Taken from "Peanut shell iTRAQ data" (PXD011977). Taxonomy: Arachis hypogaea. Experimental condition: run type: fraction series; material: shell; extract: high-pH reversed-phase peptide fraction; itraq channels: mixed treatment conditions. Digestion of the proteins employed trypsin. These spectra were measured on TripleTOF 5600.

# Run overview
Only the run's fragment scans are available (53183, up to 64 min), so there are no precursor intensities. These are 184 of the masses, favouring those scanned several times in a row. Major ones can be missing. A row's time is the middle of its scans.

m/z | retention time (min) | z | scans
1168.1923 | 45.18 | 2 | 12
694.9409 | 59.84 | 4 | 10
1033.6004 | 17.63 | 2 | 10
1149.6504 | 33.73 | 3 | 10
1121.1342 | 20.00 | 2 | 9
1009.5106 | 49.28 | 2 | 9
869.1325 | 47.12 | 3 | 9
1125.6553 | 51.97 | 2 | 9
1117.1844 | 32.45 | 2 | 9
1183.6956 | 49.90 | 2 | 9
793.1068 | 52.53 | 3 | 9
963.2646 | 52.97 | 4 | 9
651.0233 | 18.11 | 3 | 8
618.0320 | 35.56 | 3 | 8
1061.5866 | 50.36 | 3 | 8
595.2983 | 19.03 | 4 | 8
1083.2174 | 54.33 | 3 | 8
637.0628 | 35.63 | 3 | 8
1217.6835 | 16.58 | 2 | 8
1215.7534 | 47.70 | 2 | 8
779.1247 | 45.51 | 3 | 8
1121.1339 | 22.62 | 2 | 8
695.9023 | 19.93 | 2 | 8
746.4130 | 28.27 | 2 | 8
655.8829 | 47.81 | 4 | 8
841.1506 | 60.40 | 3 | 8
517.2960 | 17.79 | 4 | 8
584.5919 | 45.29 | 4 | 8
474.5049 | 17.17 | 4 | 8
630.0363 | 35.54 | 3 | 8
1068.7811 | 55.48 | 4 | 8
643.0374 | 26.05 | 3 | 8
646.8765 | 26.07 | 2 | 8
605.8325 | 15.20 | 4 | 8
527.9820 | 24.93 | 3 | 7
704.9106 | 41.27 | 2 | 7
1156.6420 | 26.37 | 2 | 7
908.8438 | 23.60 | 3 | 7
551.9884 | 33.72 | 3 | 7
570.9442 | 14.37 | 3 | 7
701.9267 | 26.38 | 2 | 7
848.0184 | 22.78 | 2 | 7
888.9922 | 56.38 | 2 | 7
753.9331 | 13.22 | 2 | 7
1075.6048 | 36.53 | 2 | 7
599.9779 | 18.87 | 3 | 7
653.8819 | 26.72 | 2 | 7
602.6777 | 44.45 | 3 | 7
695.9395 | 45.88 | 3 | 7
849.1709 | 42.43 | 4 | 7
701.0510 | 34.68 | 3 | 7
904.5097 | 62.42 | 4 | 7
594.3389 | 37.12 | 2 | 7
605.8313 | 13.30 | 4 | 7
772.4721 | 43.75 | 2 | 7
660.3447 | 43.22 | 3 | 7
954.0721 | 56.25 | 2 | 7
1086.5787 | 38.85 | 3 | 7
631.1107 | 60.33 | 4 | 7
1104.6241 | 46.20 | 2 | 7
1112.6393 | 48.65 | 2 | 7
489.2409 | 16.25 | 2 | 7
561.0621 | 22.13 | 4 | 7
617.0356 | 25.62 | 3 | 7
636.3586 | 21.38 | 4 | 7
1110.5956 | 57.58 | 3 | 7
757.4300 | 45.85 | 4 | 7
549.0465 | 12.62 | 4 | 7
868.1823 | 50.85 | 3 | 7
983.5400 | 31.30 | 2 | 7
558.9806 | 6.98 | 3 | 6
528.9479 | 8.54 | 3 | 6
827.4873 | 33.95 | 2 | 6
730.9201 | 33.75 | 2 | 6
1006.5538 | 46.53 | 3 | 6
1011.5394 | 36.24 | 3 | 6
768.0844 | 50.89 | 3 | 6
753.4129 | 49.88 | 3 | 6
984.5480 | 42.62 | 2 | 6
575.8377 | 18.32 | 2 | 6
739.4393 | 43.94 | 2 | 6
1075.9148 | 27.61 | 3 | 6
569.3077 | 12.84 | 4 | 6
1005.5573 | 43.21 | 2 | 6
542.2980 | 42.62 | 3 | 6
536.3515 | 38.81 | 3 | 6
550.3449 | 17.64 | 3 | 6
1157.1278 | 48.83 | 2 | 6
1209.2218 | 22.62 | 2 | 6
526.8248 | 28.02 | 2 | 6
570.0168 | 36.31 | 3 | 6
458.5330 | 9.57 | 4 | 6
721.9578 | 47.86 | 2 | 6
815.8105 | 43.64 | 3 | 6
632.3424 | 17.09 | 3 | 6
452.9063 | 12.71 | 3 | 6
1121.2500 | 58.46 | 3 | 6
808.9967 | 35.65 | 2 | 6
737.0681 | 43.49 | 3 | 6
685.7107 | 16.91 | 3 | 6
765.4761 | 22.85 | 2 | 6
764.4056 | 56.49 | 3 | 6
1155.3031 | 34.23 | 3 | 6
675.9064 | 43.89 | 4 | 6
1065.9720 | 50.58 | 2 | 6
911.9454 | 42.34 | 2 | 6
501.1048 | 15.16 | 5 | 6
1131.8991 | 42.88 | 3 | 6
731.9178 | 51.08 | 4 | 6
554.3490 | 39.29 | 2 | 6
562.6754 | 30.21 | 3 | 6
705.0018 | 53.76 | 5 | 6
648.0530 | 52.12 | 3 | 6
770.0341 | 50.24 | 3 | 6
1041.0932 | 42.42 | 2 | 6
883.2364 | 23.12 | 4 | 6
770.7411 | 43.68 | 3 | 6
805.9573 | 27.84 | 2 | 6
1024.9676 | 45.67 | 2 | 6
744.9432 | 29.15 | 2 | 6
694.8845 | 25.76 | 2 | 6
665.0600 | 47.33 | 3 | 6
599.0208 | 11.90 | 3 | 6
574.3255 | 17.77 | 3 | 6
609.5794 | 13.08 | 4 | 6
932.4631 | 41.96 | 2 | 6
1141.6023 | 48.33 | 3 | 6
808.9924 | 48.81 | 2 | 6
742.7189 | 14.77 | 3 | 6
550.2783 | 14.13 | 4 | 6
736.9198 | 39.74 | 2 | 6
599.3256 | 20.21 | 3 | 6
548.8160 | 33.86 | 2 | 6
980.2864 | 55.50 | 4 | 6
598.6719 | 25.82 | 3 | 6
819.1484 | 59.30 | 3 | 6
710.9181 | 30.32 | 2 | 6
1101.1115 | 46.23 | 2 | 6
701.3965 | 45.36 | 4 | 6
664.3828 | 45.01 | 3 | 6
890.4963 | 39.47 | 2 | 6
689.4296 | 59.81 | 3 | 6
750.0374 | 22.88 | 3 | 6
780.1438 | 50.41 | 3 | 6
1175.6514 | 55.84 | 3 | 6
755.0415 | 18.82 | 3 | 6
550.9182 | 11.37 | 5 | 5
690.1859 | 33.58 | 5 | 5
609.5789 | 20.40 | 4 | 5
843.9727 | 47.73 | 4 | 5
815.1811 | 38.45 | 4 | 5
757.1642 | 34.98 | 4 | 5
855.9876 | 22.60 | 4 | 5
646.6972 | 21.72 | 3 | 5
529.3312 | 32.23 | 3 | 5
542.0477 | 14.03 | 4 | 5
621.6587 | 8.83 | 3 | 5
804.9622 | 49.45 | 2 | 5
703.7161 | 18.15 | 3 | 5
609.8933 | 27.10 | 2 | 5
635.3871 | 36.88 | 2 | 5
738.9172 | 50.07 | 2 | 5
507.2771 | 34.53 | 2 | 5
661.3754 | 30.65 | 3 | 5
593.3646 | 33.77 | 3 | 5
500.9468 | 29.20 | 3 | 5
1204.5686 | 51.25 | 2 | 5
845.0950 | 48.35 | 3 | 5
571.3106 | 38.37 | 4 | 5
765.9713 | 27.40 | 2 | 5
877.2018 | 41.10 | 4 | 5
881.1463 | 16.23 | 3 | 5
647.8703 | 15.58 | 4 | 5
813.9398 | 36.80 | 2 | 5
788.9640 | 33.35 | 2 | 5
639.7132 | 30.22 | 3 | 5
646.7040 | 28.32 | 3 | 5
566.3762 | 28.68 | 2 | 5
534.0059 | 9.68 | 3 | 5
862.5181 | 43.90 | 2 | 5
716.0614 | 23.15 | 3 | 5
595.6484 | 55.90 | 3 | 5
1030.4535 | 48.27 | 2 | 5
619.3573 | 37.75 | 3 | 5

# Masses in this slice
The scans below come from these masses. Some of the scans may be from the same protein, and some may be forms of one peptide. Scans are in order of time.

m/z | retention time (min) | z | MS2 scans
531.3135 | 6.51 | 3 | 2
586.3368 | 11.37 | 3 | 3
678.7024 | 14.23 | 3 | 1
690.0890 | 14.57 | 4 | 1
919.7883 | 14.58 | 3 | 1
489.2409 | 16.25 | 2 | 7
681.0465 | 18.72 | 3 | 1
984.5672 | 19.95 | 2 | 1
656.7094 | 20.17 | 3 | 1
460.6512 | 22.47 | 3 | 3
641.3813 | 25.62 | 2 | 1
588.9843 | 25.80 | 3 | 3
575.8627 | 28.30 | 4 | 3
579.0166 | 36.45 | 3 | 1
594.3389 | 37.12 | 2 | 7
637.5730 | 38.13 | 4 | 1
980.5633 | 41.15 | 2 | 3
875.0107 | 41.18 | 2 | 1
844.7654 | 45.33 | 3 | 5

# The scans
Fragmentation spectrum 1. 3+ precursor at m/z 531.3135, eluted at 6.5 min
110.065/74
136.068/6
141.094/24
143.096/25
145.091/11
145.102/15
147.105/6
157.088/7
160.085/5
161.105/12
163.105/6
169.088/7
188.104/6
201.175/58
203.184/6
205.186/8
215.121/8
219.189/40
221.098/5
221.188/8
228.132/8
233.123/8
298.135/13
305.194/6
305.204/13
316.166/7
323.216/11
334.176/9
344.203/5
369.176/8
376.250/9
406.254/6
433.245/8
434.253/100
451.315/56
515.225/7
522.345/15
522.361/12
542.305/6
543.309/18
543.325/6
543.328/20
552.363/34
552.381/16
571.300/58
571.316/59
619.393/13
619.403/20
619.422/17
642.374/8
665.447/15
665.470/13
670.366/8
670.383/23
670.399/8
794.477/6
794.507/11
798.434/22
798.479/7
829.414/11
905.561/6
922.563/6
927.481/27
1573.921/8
Proposed sequence: (+304.21)-EHVQELTK(+304.21) (99%)
Source protein: Allergen Ara h 1, clone P17 (P43237)
Marked peaks: 451.315 [y_1]; 552.363 [y_2]; 665.447 [y_3]; 794.507 [y_4]; 922.563 [y_5]; 434.253 [b_1]; 571.316 [b_2]; 670.383 [b_3]; 798.434 [b_4]; 927.481 [b_5]; 406.254 [a_1]; 543.325 [a_2]

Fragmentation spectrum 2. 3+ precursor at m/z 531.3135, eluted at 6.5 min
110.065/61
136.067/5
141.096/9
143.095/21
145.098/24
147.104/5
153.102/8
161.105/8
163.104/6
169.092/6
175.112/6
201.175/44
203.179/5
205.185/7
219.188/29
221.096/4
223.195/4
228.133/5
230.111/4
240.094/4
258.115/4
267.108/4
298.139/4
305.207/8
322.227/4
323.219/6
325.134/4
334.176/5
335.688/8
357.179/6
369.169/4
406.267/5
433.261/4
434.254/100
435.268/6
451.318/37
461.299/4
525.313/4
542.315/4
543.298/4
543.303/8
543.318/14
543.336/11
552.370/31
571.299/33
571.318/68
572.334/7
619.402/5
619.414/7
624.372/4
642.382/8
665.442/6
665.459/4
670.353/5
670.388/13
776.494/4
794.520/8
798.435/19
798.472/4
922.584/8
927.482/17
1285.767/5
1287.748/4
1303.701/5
The same precursor as scan 1 and at about the same time. Shared peaks include that scan's b_1, b_2, b_3, b_4, b_5, y_1, y_2 and y_3.
Proposed sequence: (+304.21)-EHVQELTK(+304.21) (99%)
Source protein: Allergen Ara h 1, clone P17 (P43237)
Marked peaks: 451.318 [y_1]; 552.370 [y_2]; 665.442 [y_3]; 434.254 [b_1]; 571.318 [b_2]; 670.388 [b_3]; 798.435 [b_4]; 927.482 [b_5]; 776.494 [y_4-H2O]; 406.267 [a_1]; 543.318 [a_2]; 642.382 [a_3]; 525.313 [parent-H2O^3+]; 228.133 [int. VQ]; 357.179 [int. VQE]

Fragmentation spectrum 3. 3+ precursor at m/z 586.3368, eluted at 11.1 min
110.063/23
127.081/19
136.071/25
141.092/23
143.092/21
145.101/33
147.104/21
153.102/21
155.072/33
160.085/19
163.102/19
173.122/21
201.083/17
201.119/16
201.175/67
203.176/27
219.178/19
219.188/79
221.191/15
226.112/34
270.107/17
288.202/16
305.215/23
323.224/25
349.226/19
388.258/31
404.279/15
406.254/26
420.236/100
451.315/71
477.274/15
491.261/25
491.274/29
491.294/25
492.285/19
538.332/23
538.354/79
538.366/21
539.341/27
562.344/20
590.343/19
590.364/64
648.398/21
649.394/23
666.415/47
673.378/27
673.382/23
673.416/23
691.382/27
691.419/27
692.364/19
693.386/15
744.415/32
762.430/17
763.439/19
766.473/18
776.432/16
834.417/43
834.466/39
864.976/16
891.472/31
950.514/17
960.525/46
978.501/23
Proposed sequence: (+304.21)-DAVTAESLQSK(+304.21) (99%)
Source protein: 60S ribosomal protein L27 (Ahy_B09g094651, A0A444XBZ0)
Marked peaks: 451.315 [y_1]; 538.354 [y_2]; 666.415 [y_3]; 420.236 [b_1]; 491.274 [b_2]; 590.343 [b_3]; 691.382 [b_4]; 762.430 [b_5]; 891.472 [b_6]; 978.501 [b_7]; 648.398 [y_3-H2O]; 649.394 [y_3-NH3]; 673.382 [b_4-H2O]; 744.415 [b_5-H2O]; 562.344 [a_3]

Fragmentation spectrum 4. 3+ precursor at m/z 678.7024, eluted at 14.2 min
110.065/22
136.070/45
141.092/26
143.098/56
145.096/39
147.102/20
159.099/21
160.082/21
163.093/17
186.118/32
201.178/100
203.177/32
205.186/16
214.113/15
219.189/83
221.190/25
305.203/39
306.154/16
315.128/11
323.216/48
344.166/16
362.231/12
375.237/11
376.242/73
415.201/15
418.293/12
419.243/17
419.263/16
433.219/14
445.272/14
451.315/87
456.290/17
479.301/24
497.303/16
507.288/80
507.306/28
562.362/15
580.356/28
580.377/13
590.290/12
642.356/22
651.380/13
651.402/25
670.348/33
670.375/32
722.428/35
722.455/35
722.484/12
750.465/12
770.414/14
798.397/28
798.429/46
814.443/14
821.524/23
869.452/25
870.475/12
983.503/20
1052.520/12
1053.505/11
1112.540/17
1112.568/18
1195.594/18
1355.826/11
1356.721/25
Proposed sequence: (+304.21)-AMYQANETVAAEK(+304.21) (99%)
Source protein: Pentacotripeptide-repeat region of PRORP domain-containing protein (Ahy_A05g024234, A0A445D5P2)
Marked peaks: 451.315 [y_1]; 580.356 [y_2]; 651.402 [y_3]; 722.428 [y_4]; 376.242 [b_1]; 507.288 [b_2]; 670.348 [b_3]; 798.397 [b_4]; 869.452 [b_5]; 983.503 [b_6]; 1112.540 [b_7]; 1195.594 [b_8-H2O]; 479.301 [a_2]; 642.356 [a_3]; 770.414 [a_4]; 315.128 [int. ANE]

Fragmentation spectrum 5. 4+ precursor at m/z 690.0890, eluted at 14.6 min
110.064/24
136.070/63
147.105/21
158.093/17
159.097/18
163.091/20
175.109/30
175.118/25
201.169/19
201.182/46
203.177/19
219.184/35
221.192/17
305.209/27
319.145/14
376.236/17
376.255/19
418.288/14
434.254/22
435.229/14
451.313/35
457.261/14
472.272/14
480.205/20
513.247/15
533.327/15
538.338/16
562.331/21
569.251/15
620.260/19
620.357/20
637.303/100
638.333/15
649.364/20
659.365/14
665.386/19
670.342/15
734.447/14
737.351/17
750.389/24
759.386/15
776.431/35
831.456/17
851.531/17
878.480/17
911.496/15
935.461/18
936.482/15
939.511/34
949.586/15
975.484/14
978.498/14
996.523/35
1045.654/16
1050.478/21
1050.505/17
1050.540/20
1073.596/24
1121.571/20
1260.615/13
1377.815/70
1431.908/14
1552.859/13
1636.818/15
Proposed sequence: (+304.21)-ATGNQYGPVDSGNAAN(+0.98)GQIPSYDR (85%)
Source protein: YTH domain-containing protein (Ahy_A03g011861, A0A445DS24)
Marked peaks: 175.118 [y_1]; 637.303 [y_5]; 319.145 [y_5^2+]; 750.389 [y_6]; 935.461 [y_8]; 1050.478 [y_9]; 376.255 [b_1]; 776.431 [b_5]; 939.511 [b_6]; 996.523 [b_7]; 1636.818 [b_14]; 158.093 [y_1-NH3]; 620.260 [y_5-NH3]; 759.386 [b_5-NH3]; 978.498 [b_7-H2O]; 911.496 [a_6]

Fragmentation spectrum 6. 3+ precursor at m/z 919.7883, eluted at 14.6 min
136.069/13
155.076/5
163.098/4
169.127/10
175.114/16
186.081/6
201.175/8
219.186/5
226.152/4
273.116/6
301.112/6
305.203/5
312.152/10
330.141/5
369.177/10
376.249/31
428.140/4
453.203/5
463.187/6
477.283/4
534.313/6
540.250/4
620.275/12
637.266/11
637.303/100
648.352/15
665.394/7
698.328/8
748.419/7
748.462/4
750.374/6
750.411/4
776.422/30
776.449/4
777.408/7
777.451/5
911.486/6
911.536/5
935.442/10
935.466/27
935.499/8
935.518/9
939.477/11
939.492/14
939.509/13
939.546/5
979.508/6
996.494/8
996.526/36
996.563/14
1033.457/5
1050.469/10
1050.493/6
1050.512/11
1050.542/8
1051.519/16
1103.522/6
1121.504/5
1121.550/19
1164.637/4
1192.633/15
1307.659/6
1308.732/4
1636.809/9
The same neutral mass as scan 5, in a different charge state and at about the same time. Recurring here: that scan's b_1, b_5, b_14, y_5, y_6, y_8 and y_9.
Proposed sequence: (+304.21)-ATGNQYGPVDSGNAAN(+0.98)GQIPSYDR (98%)
Source protein: YTH domain-containing protein (Ahy_A03g011861, A0A445DS24)
Marked peaks: 453.203 [y_3]; 540.250 [y_4]; 637.303 [y_5]; 750.374 [y_6]; 935.466 [y_8]; 1050.493 [y_9]; 1121.504 [y_10]; 376.249 [b_1]; 534.313 [b_3]; 648.352 [b_4]; 776.422 [b_5]; 939.477 [b_6]; 996.494 [b_7]; 1192.633 [b_9]; 1307.659 [b_10]; 1636.809 [b_14]; 273.116 [y_2-NH3]; 620.275 [y_5-NH3]; 1033.457 [y_9-NH3]; 1103.522 [y_10-H2O]; 911.486 [a_6]; 1164.637 [a_9]; 301.112 [int. N(+0.98)GQ]; 330.141 [int. SGNA]; 369.177 [int. GPVD]

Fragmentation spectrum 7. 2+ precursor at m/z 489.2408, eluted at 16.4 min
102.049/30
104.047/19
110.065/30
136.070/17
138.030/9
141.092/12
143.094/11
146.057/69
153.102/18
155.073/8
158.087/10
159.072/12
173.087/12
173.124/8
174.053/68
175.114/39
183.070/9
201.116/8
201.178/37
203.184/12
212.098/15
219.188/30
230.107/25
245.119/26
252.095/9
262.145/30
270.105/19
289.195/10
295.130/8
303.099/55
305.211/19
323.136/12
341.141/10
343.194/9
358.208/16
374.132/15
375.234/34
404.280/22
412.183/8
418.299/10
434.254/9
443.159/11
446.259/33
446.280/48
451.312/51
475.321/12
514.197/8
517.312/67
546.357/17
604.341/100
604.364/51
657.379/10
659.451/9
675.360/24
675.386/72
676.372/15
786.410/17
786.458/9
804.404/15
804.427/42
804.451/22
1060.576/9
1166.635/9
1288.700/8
Proposed sequence: (+42.01)-MEASAALSR (99%)
Source protein: 6-phosphogluconate dehydrogenase, decarboxylating (Ahy_A04g020728, A0A445DIG0)
Marked peaks: 375.234 [y_3]; 446.280 [y_4]; 517.312 [y_5]; 604.341 [y_6]; 675.386 [y_7]; 804.427 [y_8]; 303.099 [b_2]; 374.132 [b_3]; 358.208 [y_3-NH3]; 657.379 [y_7-H2O]; 786.410 [y_8-H2O]; 443.159 [b_4-H2O]; 514.197 [b_5-H2O]

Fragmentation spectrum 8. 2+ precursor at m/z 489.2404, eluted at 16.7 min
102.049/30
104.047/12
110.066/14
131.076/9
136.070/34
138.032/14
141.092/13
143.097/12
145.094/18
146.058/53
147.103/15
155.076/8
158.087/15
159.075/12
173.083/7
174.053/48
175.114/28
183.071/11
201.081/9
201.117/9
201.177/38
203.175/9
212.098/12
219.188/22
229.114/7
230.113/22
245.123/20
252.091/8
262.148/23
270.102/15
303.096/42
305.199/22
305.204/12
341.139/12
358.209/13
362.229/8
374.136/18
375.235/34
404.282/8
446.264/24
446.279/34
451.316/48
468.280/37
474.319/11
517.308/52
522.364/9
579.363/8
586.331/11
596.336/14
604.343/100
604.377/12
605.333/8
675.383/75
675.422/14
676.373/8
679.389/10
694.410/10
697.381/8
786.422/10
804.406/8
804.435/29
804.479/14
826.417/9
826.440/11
The same precursor as scan 7 and at about the same time. The peaks in common include that scan's b_2, b_3, y_3, y_4, y_5, y_6, y_7 and y_8.
Proposed sequence: (+42.01)-MEASAALSR (99%)
Source protein: 6-phosphogluconate dehydrogenase, decarboxylating (Ahy_A04g020728, A0A445DIG0)
Marked peaks: 262.148 [y_2]; 375.235 [y_3]; 446.279 [y_4]; 517.308 [y_5]; 604.343 [y_6]; 675.383 [y_7]; 804.435 [y_8]; 303.096 [b_2]; 374.136 [b_3]; 245.123 [y_2-NH3]; 358.209 [y_3-NH3]; 586.331 [y_6-H2O]; 786.422 [y_8-H2O]; 230.113 [int. ASA]

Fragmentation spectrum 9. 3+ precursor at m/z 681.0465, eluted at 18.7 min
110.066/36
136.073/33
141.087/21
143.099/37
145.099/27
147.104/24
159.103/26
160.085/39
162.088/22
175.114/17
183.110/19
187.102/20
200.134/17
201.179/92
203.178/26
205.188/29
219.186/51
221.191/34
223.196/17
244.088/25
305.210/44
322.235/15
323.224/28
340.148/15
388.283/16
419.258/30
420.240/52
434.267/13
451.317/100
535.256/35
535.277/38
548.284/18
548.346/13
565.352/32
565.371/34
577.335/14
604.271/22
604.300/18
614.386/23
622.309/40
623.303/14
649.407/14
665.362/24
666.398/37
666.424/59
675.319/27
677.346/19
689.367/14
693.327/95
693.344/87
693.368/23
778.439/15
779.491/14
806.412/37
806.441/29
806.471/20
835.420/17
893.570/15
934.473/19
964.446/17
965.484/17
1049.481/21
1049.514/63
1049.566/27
Proposed sequence: (+304.21)-DDSALQDVNLTNK(+304.21) (99%)
Source protein: Uncharacterized protein (Ahy_A09g045038, A0A445BLD8)
Marked peaks: 451.317 [y_1]; 565.352 [y_2]; 666.398 [y_3]; 779.491 [y_4]; 420.240 [b_1]; 535.277 [b_2]; 622.309 [b_3]; 693.344 [b_4]; 806.412 [b_5]; 934.473 [b_6]; 1049.514 [b_7]; 675.319 [b_4-H2O]; 305.210 [tag ion]

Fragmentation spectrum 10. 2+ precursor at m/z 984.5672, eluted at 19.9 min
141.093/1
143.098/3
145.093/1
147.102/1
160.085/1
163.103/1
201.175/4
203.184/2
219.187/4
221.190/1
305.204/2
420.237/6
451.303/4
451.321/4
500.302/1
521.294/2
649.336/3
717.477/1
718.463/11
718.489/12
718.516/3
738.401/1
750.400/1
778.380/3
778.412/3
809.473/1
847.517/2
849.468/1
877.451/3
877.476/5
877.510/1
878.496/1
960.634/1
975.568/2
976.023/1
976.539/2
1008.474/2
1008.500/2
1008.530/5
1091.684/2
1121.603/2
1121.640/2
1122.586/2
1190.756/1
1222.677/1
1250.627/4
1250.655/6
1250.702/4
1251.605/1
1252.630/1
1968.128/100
Proposed sequence: (+304.21)-DTQEVMLEPGLK(+304.21) (99%)
Source protein: YTH domain-containing protein (Ahy_A03g011861, A0A445DS24)
Marked peaks: 451.321 [y_1]; 718.489 [y_4]; 847.517 [y_5]; 420.237 [b_1]; 521.294 [b_2]; 649.336 [b_3]; 778.380 [b_4]; 877.451 [b_5]; 1008.500 [b_6]; 1121.603 [b_7]; 1250.627 [b_8]; 750.400 [a_4]; 849.468 [a_5]; 976.023 [parent-NH3^2+]

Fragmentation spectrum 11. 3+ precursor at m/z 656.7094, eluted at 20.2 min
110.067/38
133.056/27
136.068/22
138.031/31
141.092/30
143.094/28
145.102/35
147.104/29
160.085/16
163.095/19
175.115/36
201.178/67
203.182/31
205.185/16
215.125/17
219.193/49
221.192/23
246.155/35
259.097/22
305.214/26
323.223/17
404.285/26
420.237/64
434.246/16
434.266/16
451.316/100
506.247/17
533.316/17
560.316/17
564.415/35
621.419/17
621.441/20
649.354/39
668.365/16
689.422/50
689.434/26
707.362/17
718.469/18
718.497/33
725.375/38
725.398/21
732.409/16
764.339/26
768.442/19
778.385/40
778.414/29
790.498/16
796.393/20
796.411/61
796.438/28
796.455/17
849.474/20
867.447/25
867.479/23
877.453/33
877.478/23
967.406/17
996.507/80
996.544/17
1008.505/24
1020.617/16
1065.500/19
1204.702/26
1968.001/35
Same neutral mass as scan 10, at another charge and at about the same time. Recurring here: that scan's b_1, b_4, b_5, b_6 and y_1.
Proposed sequence: (+304.21)-DTQEVMLEPGLK(+304.21) (99%)
Source protein: YTH domain-containing protein (Ahy_A03g011861, A0A445DS24)
Marked peaks: 451.316 [y_1]; 621.419 [y_3]; 718.469 [y_4]; 420.237 [b_1]; 649.354 [b_3]; 778.385 [b_4]; 877.453 [b_5]; 1008.505 [b_6]; 305.214 [tag ion]

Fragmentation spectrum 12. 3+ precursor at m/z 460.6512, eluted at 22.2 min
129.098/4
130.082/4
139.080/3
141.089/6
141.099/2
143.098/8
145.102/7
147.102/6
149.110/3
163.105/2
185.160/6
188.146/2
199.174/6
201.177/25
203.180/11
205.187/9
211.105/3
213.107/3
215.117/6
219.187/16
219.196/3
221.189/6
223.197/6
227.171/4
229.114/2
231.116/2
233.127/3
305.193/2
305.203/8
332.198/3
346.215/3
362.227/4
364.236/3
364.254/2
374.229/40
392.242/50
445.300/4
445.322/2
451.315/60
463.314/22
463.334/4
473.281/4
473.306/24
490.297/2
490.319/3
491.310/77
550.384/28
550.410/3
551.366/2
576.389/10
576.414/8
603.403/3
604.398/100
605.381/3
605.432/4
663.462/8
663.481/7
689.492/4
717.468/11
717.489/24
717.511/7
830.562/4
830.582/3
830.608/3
Proposed sequence: (+304.21)-SVIILVK(+304.21) (95%)
Source protein: 6-phosphogluconate dehydrogenase, decarboxylating (Ahy_A04g020728, A0A445DIG0)
Marked peaks: 451.315 [y_1]; 550.384 [y_2]; 663.462 [y_3]; 445.322 [y_5^2+]; 392.242 [b_1]; 491.310 [b_2]; 604.398 [b_3]; 717.489 [b_4]; 830.562 [b_5]; 473.306 [b_2-H2O]; 364.254 [a_1]; 463.314 [a_2]

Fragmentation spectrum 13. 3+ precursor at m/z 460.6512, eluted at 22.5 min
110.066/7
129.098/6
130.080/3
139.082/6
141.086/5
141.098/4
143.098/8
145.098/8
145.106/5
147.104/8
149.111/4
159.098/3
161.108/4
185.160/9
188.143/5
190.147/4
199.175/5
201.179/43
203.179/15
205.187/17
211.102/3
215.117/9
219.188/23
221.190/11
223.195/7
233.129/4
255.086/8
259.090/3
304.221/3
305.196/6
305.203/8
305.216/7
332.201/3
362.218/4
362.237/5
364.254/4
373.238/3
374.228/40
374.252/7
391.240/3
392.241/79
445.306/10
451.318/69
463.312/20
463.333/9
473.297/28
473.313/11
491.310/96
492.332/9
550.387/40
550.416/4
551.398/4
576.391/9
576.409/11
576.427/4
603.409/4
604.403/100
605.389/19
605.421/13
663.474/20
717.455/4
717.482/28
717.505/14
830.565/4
The same precursor as scan 12 and at about the same time. Recurring here: scan 12's b_1, b_2, b_3, b_4, b_5, y_1, y_2 and y_3.
Proposed sequence: (+304.21)-SVIILVK(+304.21) (95%)
Source protein: 6-phosphogluconate dehydrogenase, decarboxylating (Ahy_A04g020728, A0A445DIG0)
Marked peaks: 451.318 [y_1]; 550.387 [y_2]; 663.474 [y_3]; 392.241 [b_1]; 491.310 [b_2]; 604.403 [b_3]; 717.482 [b_4]; 830.565 [b_5]; 473.297 [b_2-H2O]; 364.254 [a_1]; 463.312 [a_2]; 576.409 [a_3]

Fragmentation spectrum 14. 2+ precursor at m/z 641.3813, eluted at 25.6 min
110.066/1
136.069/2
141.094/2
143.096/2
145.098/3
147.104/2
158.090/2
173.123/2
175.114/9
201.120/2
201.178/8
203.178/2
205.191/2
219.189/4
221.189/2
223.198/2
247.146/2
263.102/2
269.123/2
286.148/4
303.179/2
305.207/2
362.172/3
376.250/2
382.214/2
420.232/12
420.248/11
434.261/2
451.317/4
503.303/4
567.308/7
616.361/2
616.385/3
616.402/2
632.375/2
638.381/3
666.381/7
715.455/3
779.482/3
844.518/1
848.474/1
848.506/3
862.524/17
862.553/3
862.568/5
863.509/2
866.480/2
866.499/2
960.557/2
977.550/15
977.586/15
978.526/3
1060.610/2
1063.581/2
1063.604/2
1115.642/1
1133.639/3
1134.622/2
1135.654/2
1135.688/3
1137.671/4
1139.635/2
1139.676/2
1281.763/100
Proposed sequence: (+304.21)-DFVLSLQR (99%)
Source protein: 6-phosphogluconate dehydrogenase, decarboxylating (Ahy_A04g020728, A0A445DIG0)
Marked peaks: 303.179 [y_2]; 503.303 [y_4]; 616.385 [y_5]; 715.455 [y_6]; 862.524 [y_7]; 420.232 [b_1]; 567.308 [b_2]; 666.381 [b_3]; 866.499 [b_5]; 158.090 [y_1-NH3]; 286.148 [y_2-NH3]; 844.518 [y_7-H2O]; 848.474 [b_5-H2O]; 638.381 [a_3]; 632.375 [parent-H2O^2+]; 1281.763 [parent]

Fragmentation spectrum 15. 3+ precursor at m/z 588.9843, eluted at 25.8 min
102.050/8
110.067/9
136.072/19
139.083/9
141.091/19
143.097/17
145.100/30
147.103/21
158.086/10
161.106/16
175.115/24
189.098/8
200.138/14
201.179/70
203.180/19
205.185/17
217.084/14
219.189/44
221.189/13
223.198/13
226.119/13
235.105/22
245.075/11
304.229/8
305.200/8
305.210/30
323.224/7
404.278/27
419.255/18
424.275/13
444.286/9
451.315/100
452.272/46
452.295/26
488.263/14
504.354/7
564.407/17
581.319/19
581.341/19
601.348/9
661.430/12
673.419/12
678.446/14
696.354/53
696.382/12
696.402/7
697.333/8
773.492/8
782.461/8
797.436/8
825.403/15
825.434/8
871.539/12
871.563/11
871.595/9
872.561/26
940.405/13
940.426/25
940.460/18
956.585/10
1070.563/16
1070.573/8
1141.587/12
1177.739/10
Proposed sequence: (+304.21)-FEDEN(+0.98)FNLK(+304.21) (98%)
Source protein: Peptidyl-prolyl cis-trans isomerase (Ahy_A09g045088, A0A445BLI6)
Marked peaks: 451.315 [y_1]; 564.407 [y_2]; 678.446 [y_3]; 581.319 [b_2]; 696.354 [b_3]; 825.403 [b_4]; 940.426 [b_5]; 661.430 [y_3-NH3]

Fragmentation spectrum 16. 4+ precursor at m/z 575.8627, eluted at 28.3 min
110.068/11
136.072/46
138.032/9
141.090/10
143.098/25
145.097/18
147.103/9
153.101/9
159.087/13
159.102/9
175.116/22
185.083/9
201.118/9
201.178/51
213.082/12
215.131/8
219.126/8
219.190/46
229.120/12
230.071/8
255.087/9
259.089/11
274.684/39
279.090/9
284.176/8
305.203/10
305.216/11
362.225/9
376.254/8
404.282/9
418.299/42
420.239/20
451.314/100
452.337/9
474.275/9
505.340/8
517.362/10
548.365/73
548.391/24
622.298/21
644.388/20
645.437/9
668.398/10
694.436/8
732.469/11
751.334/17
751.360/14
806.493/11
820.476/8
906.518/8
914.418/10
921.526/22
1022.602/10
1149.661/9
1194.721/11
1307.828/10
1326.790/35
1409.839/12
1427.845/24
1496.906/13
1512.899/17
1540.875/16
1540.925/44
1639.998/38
Proposed sequence: (+304.21)-IVQIEARPN(+0.98)TLVLPK(+304.21) (75%) or (+304.21)-IVQIEARPNTLVLPK(+304.21) selected as M+1 (10%) or (+304.21)-IVQ(+0.98)IEARPNTLVLPK(+304.21) (5%)
Source protein: Allergen Ara h 1, clone P17 (P43237)
Marked peaks, assuming the first: 451.314 [y_1]; 548.365 [y_2]; 274.684 [y_2^2+]; 418.299 [b_1]; 517.362 [b_2]; 1326.790 [b_9]; 1540.925 [b_11]; 1639.998 [b_12]; 820.476 [b_12^2+]; 1194.721 [b_8-NH3]; 1512.899 [a_11]

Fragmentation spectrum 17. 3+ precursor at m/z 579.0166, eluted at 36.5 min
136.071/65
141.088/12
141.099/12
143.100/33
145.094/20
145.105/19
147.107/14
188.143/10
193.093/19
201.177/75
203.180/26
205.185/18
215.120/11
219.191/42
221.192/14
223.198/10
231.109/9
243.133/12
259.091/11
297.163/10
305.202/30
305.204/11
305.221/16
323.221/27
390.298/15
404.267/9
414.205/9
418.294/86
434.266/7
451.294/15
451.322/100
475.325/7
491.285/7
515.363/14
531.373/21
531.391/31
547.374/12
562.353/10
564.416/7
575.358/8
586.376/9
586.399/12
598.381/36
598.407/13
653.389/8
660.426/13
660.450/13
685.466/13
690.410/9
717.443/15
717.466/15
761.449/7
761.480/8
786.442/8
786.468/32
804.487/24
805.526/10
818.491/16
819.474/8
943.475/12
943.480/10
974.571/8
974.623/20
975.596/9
Proposed sequence: (+304.21)-LIEGSIGYFK(+304.21) (99%)
Source protein: Dynamin-related protein 1C (Ahy_B03g062456, A0A444ZU90)
Marked peaks: 451.322 [y_1]; 598.381 [y_2]; 761.449 [y_3]; 418.294 [b_1]; 531.373 [b_2]; 660.426 [b_3]; 717.443 [b_4]; 804.487 [b_5]; 974.571 [b_7]; 786.468 [b_5-H2O]; 390.298 [a_1]

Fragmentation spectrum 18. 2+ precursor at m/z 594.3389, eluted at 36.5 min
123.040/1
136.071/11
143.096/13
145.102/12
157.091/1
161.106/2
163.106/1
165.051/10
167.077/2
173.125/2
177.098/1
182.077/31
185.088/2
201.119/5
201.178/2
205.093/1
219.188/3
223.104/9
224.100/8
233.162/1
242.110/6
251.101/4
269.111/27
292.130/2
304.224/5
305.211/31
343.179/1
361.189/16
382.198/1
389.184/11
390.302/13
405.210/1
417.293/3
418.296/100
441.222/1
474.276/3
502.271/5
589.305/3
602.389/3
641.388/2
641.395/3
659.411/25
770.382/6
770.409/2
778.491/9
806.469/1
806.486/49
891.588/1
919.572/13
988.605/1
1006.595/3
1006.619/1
Proposed sequence: (+304.21)-IPSGFISY (98%)
Source protein: Allergen Ara h 1, clone P17 (P43237)
Marked peaks: 269.111 [y_2]; 382.198 [y_3]; 770.382 [y_7]; 418.296 [b_1]; 602.389 [b_3]; 659.411 [b_4]; 806.469 [b_5]; 919.572 [b_6]; 1006.595 [b_7]; 251.101 [y_2-H2O]; 641.395 [b_4-H2O]; 390.302 [a_1]; 292.130 [int. SGF]; 389.184 [int. PSGF]; 502.271 [int. PSGFI]; 589.305 [int. PSGFIS]

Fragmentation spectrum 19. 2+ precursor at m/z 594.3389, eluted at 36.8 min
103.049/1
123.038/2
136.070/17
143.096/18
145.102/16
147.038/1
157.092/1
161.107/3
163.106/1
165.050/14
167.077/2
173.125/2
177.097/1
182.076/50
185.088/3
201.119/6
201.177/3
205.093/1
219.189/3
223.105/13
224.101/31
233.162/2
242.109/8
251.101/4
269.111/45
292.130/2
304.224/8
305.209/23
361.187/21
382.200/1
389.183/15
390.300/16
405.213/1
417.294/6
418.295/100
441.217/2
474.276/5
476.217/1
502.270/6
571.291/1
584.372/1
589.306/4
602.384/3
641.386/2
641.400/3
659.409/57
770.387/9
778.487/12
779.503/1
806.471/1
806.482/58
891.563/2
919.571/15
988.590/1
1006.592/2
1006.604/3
The same precursor as scan 18 and at about the same time. Shared peaks include scan 18's b_3, b_4, b_5, b_6, b_7, y_2, y_3 and y_7.
Proposed sequence: (+304.21)-IPSGFISY (98%)
Source protein: Allergen Ara h 1, clone P17 (P43237)
Marked peaks: 269.111 [y_2]; 382.200 [y_3]; 770.387 [y_7]; 418.295 [b_1]; 602.384 [b_3]; 659.409 [b_4]; 806.471 [b_5]; 919.571 [b_6]; 1006.592 [b_7]; 251.101 [y_2-H2O]; 584.372 [b_3-H2O]; 641.386 [b_4-H2O]; 988.590 [b_7-H2O]; 390.300 [a_1]; 891.563 [a_6]; 292.130 [int. SGF]; 389.183 [int. PSGF]; 405.213 [int. SGFI]; 502.270 [int. PSGFI]

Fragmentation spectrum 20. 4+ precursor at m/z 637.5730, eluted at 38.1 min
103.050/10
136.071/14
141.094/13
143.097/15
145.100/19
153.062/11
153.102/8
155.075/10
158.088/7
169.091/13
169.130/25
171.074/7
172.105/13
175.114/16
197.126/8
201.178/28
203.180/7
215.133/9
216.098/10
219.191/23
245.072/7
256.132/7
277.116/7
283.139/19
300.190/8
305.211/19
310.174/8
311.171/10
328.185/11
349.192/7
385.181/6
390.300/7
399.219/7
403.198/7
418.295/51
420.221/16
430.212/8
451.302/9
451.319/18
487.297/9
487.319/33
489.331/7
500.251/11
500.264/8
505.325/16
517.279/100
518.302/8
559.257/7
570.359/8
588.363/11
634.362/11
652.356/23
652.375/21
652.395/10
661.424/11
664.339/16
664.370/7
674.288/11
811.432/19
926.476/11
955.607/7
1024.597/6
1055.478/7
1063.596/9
Proposed sequence: (+304.21)-ISM(+15.99)PVNTPGQFEDFFPASSR (90%)
Source protein: Allergen Ara h 1, clone P17 (P43237)
Marked peaks: 420.221 [y_4]; 517.279 [y_5]; 664.339 [y_6]; 1055.478 [y_9]; 418.295 [b_1]; 505.325 [b_2]; 652.356 [b_3]; 1063.596 [b_7]; 403.198 [y_4-NH3]; 500.251 [y_5-NH3]; 487.319 [b_2-H2O]; 588.363 [b_3-CH4SO]; 634.362 [b_3-H2O]; 390.300 [a_1]; 283.139 [int. PGQ]; 311.171 [int. PVN]; 305.211 [tag ion]

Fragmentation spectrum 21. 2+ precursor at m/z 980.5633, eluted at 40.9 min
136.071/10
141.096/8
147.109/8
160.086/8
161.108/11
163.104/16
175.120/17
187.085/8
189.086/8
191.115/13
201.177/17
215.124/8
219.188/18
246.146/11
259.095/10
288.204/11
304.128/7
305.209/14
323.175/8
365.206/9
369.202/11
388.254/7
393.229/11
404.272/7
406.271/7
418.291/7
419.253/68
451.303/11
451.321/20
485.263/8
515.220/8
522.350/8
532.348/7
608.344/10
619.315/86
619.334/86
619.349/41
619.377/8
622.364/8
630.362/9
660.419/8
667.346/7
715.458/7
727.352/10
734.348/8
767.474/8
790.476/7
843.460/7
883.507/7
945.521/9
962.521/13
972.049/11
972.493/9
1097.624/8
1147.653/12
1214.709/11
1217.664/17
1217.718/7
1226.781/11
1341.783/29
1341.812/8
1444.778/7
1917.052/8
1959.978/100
Proposed sequence: (+304.21)-NPNLASLIVDPEFAR (99%)
Source protein: 6-phosphogluconate dehydrogenase, decarboxylating (Ahy_A04g020728, A0A445DIG0)
Marked peaks: 175.120 [y_1]; 393.229 [y_3]; 619.315 [y_5]; 734.348 [y_6]; 1217.664 [y_11]; 1444.778 [y_13]; 419.253 [b_1]; 630.362 [b_3]; 1341.783 [b_10]; 883.507 [b_6-H2O]; 972.049 [parent-NH3^2+]

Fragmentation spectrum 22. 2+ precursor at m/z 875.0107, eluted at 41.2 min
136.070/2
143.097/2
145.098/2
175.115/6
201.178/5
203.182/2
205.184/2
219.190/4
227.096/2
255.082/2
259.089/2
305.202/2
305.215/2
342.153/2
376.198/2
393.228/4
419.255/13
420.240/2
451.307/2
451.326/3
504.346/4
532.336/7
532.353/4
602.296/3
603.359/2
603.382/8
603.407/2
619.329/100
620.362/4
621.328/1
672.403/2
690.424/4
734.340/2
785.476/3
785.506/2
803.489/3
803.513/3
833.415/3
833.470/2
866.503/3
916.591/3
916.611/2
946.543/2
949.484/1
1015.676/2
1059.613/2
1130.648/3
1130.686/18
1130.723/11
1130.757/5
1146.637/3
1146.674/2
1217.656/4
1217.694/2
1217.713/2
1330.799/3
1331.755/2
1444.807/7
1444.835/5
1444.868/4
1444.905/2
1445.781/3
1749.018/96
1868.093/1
Compared with scan 21, the neutral mass is about 211.11 Da lighter. Shared peaks include scan 21's b_1, y_3, y_5, y_6 and y_11. Shifted by that mass: that scan's b_10 to 1130.686 (b_8 here).
Proposed sequence: (+304.21)-NLASLIVDPEFAR (99%)
Source protein: 6-phosphogluconate dehydrogenase, decarboxylating (Ahy_A04g020728, A0A445DIG0)
Marked peaks: 393.228 [y_3]; 619.329 [y_5]; 734.340 [y_6]; 833.415 [y_7]; 1146.637 [y_10]; 1217.656 [y_11]; 419.255 [b_1]; 532.336 [b_2]; 603.382 [b_3]; 690.424 [b_4]; 803.489 [b_5]; 916.591 [b_6]; 1130.686 [b_8]; 376.198 [y_3-NH3]; 602.296 [y_5-NH3]; 672.403 [b_4-H2O]; 785.476 [b_5-H2O]; 504.346 [a_2]; 866.503 [parent-NH3^2+]; 305.215 [tag ion]

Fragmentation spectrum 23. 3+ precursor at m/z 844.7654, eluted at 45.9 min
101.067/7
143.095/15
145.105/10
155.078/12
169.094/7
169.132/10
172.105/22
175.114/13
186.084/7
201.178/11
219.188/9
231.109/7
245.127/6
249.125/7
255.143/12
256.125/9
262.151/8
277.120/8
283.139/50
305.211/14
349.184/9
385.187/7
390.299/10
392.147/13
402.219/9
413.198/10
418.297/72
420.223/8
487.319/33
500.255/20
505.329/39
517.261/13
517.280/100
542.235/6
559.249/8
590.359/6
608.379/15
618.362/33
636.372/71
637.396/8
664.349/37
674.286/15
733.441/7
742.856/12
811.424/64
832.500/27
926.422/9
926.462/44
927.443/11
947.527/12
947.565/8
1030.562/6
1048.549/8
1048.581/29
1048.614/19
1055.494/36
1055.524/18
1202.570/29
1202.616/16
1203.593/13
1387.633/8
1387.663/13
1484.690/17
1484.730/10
Relative to scan 20, the neutral mass is about 14.99 Da lighter. The peaks in common include that scan's b_1, b_2, y_4, y_5, y_6 and y_9.
Proposed sequence: (+304.21)-ISMPVN(+0.98)TPGQFEDFFPASSR (99%)
Source protein: Allergen Ara h 1, clone P17 (P43237)
Marked peaks: 262.151 [y_2]; 349.184 [y_3]; 420.223 [y_4]; 517.280 [y_5]; 664.349 [y_6]; 811.424 [y_7]; 926.422 [y_8]; 1055.494 [y_9]; 1202.570 [y_10]; 1387.633 [y_12]; 1484.690 [y_13]; 742.856 [y_13^2+]; 418.297 [b_1]; 505.329 [b_2]; 636.372 [b_3]; 733.441 [b_4]; 832.500 [b_5]; 947.527 [b_6]; 1048.549 [b_7]; 1202.616 [b_9]; 245.127 [y_2-NH3]; 402.219 [y_4-H2O]; 500.255 [y_5-NH3]; 487.319 [b_2-H2O]; 618.362 [b_3-H2O]; 1030.562 [b_7-H2O]; 390.299 [a_1]; 608.379 [a_3]; 249.125 [int. FE-CO]; 277.120 [int. FE]; 392.147 [int. FED]; 674.286 [int. PGQFED]

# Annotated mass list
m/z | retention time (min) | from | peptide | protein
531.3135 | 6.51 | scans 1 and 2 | (+304.21)-EHVQELTK(+304.21) | Allergen Ara h 1, clone P17 (P43237)
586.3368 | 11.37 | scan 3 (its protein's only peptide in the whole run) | (+304.21)-DAVTAESLQSK(+304.21) | 60S ribosomal protein L27 (A0A444XBZ0) (rests on one peptide)
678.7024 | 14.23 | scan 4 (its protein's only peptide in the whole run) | (+304.21)-AMYQANETVAAEK(+304.21) | Pentacotripeptide-repeat region of PRORP domain-containing protein (A0A445D5P2) (rests on one peptide)
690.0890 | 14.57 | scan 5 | (+304.21)-ATGNQYGPVDSGNAAN(+0.98)GQIPSYDR | YTH domain-containing protein (A0A445DS24)
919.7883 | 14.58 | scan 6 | (+304.21)-ATGNQYGPVDSGNAAN(+0.98)GQIPSYDR | YTH domain-containing protein (A0A445DS24)
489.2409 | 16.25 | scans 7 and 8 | (+42.01)-MEASAALSR | 6-phosphogluconate dehydrogenase, decarboxylating (A0A445DIG0)
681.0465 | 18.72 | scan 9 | (+304.21)-DDSALQDVNLTNK(+304.21) | Uncharacterized protein (A0A445BLD8)
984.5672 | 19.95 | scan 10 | (+304.21)-DTQEVMLEPGLK(+304.21) | YTH domain-containing protein (A0A445DS24)
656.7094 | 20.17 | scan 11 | (+304.21)-DTQEVMLEPGLK(+304.21) | YTH domain-containing protein (A0A445DS24)
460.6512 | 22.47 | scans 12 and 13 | (+304.21)-SVIILVK(+304.21) | 6-phosphogluconate dehydrogenase, decarboxylating (A0A445DIG0)
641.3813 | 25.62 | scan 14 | (+304.21)-DFVLSLQR | 6-phosphogluconate dehydrogenase, decarboxylating (A0A445DIG0)
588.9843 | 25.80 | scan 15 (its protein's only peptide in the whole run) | (+304.21)-FEDEN(+0.98)FNLK(+304.21) | Peptidyl-prolyl cis-trans isomerase (A0A445BLI6) (rests on one peptide)
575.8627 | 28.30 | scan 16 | (+304.21)-IVQIEARPN(+0.98)TLVLPK(+304.21) (modification uncertain) | Allergen Ara h 1, clone P17 (P43237)
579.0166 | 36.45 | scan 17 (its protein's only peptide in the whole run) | (+304.21)-LIEGSIGYFK(+304.21) | Dynamin-related protein 1C (A0A444ZU90) (rests on one peptide)
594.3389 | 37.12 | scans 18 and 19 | (+304.21)-IPSGFISY | Allergen Ara h 1, clone P17 (P43237)
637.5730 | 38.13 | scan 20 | (+304.21)-ISM(+15.99)PVNTPGQFEDFFPASSR | Allergen Ara h 1, clone P17 (P43237)
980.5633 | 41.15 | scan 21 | (+304.21)-NPNLASLIVDPEFAR | 6-phosphogluconate dehydrogenase, decarboxylating (A0A445DIG0)
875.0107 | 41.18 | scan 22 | (+304.21)-NLASLIVDPEFAR | 6-phosphogluconate dehydrogenase, decarboxylating (A0A445DIG0)
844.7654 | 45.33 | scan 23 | (+304.21)-ISMPVN(+0.98)TPGQFEDFFPASSR | Allergen Ara h 1, clone P17 (P43237)

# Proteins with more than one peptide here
- Scans 1, 2, 16, 18, 19, 20 and 23: 4 peptides of Allergen Ara h 1, clone P17 (P43237). These scans cover residues 208-222, 260-267, 282-301 and 364-371 of its 614 residues.
- Scans 5, 6, 10 and 11: 2 peptides of YTH domain-containing protein (Ahy_A03g011861, A0A445DS24). These scans cover residues 149-172 and 669-680 of its 806 residues.
- Scans 7, 8, 12, 13, 14, 21 and 22: 5 peptides of 6-phosphogluconate dehydrogenase, decarboxylating (Ahy_A04g020728, A0A445DIG0). These scans cover residues 1-9, 66-73, 76-82 and 397-411 of its 497 residues.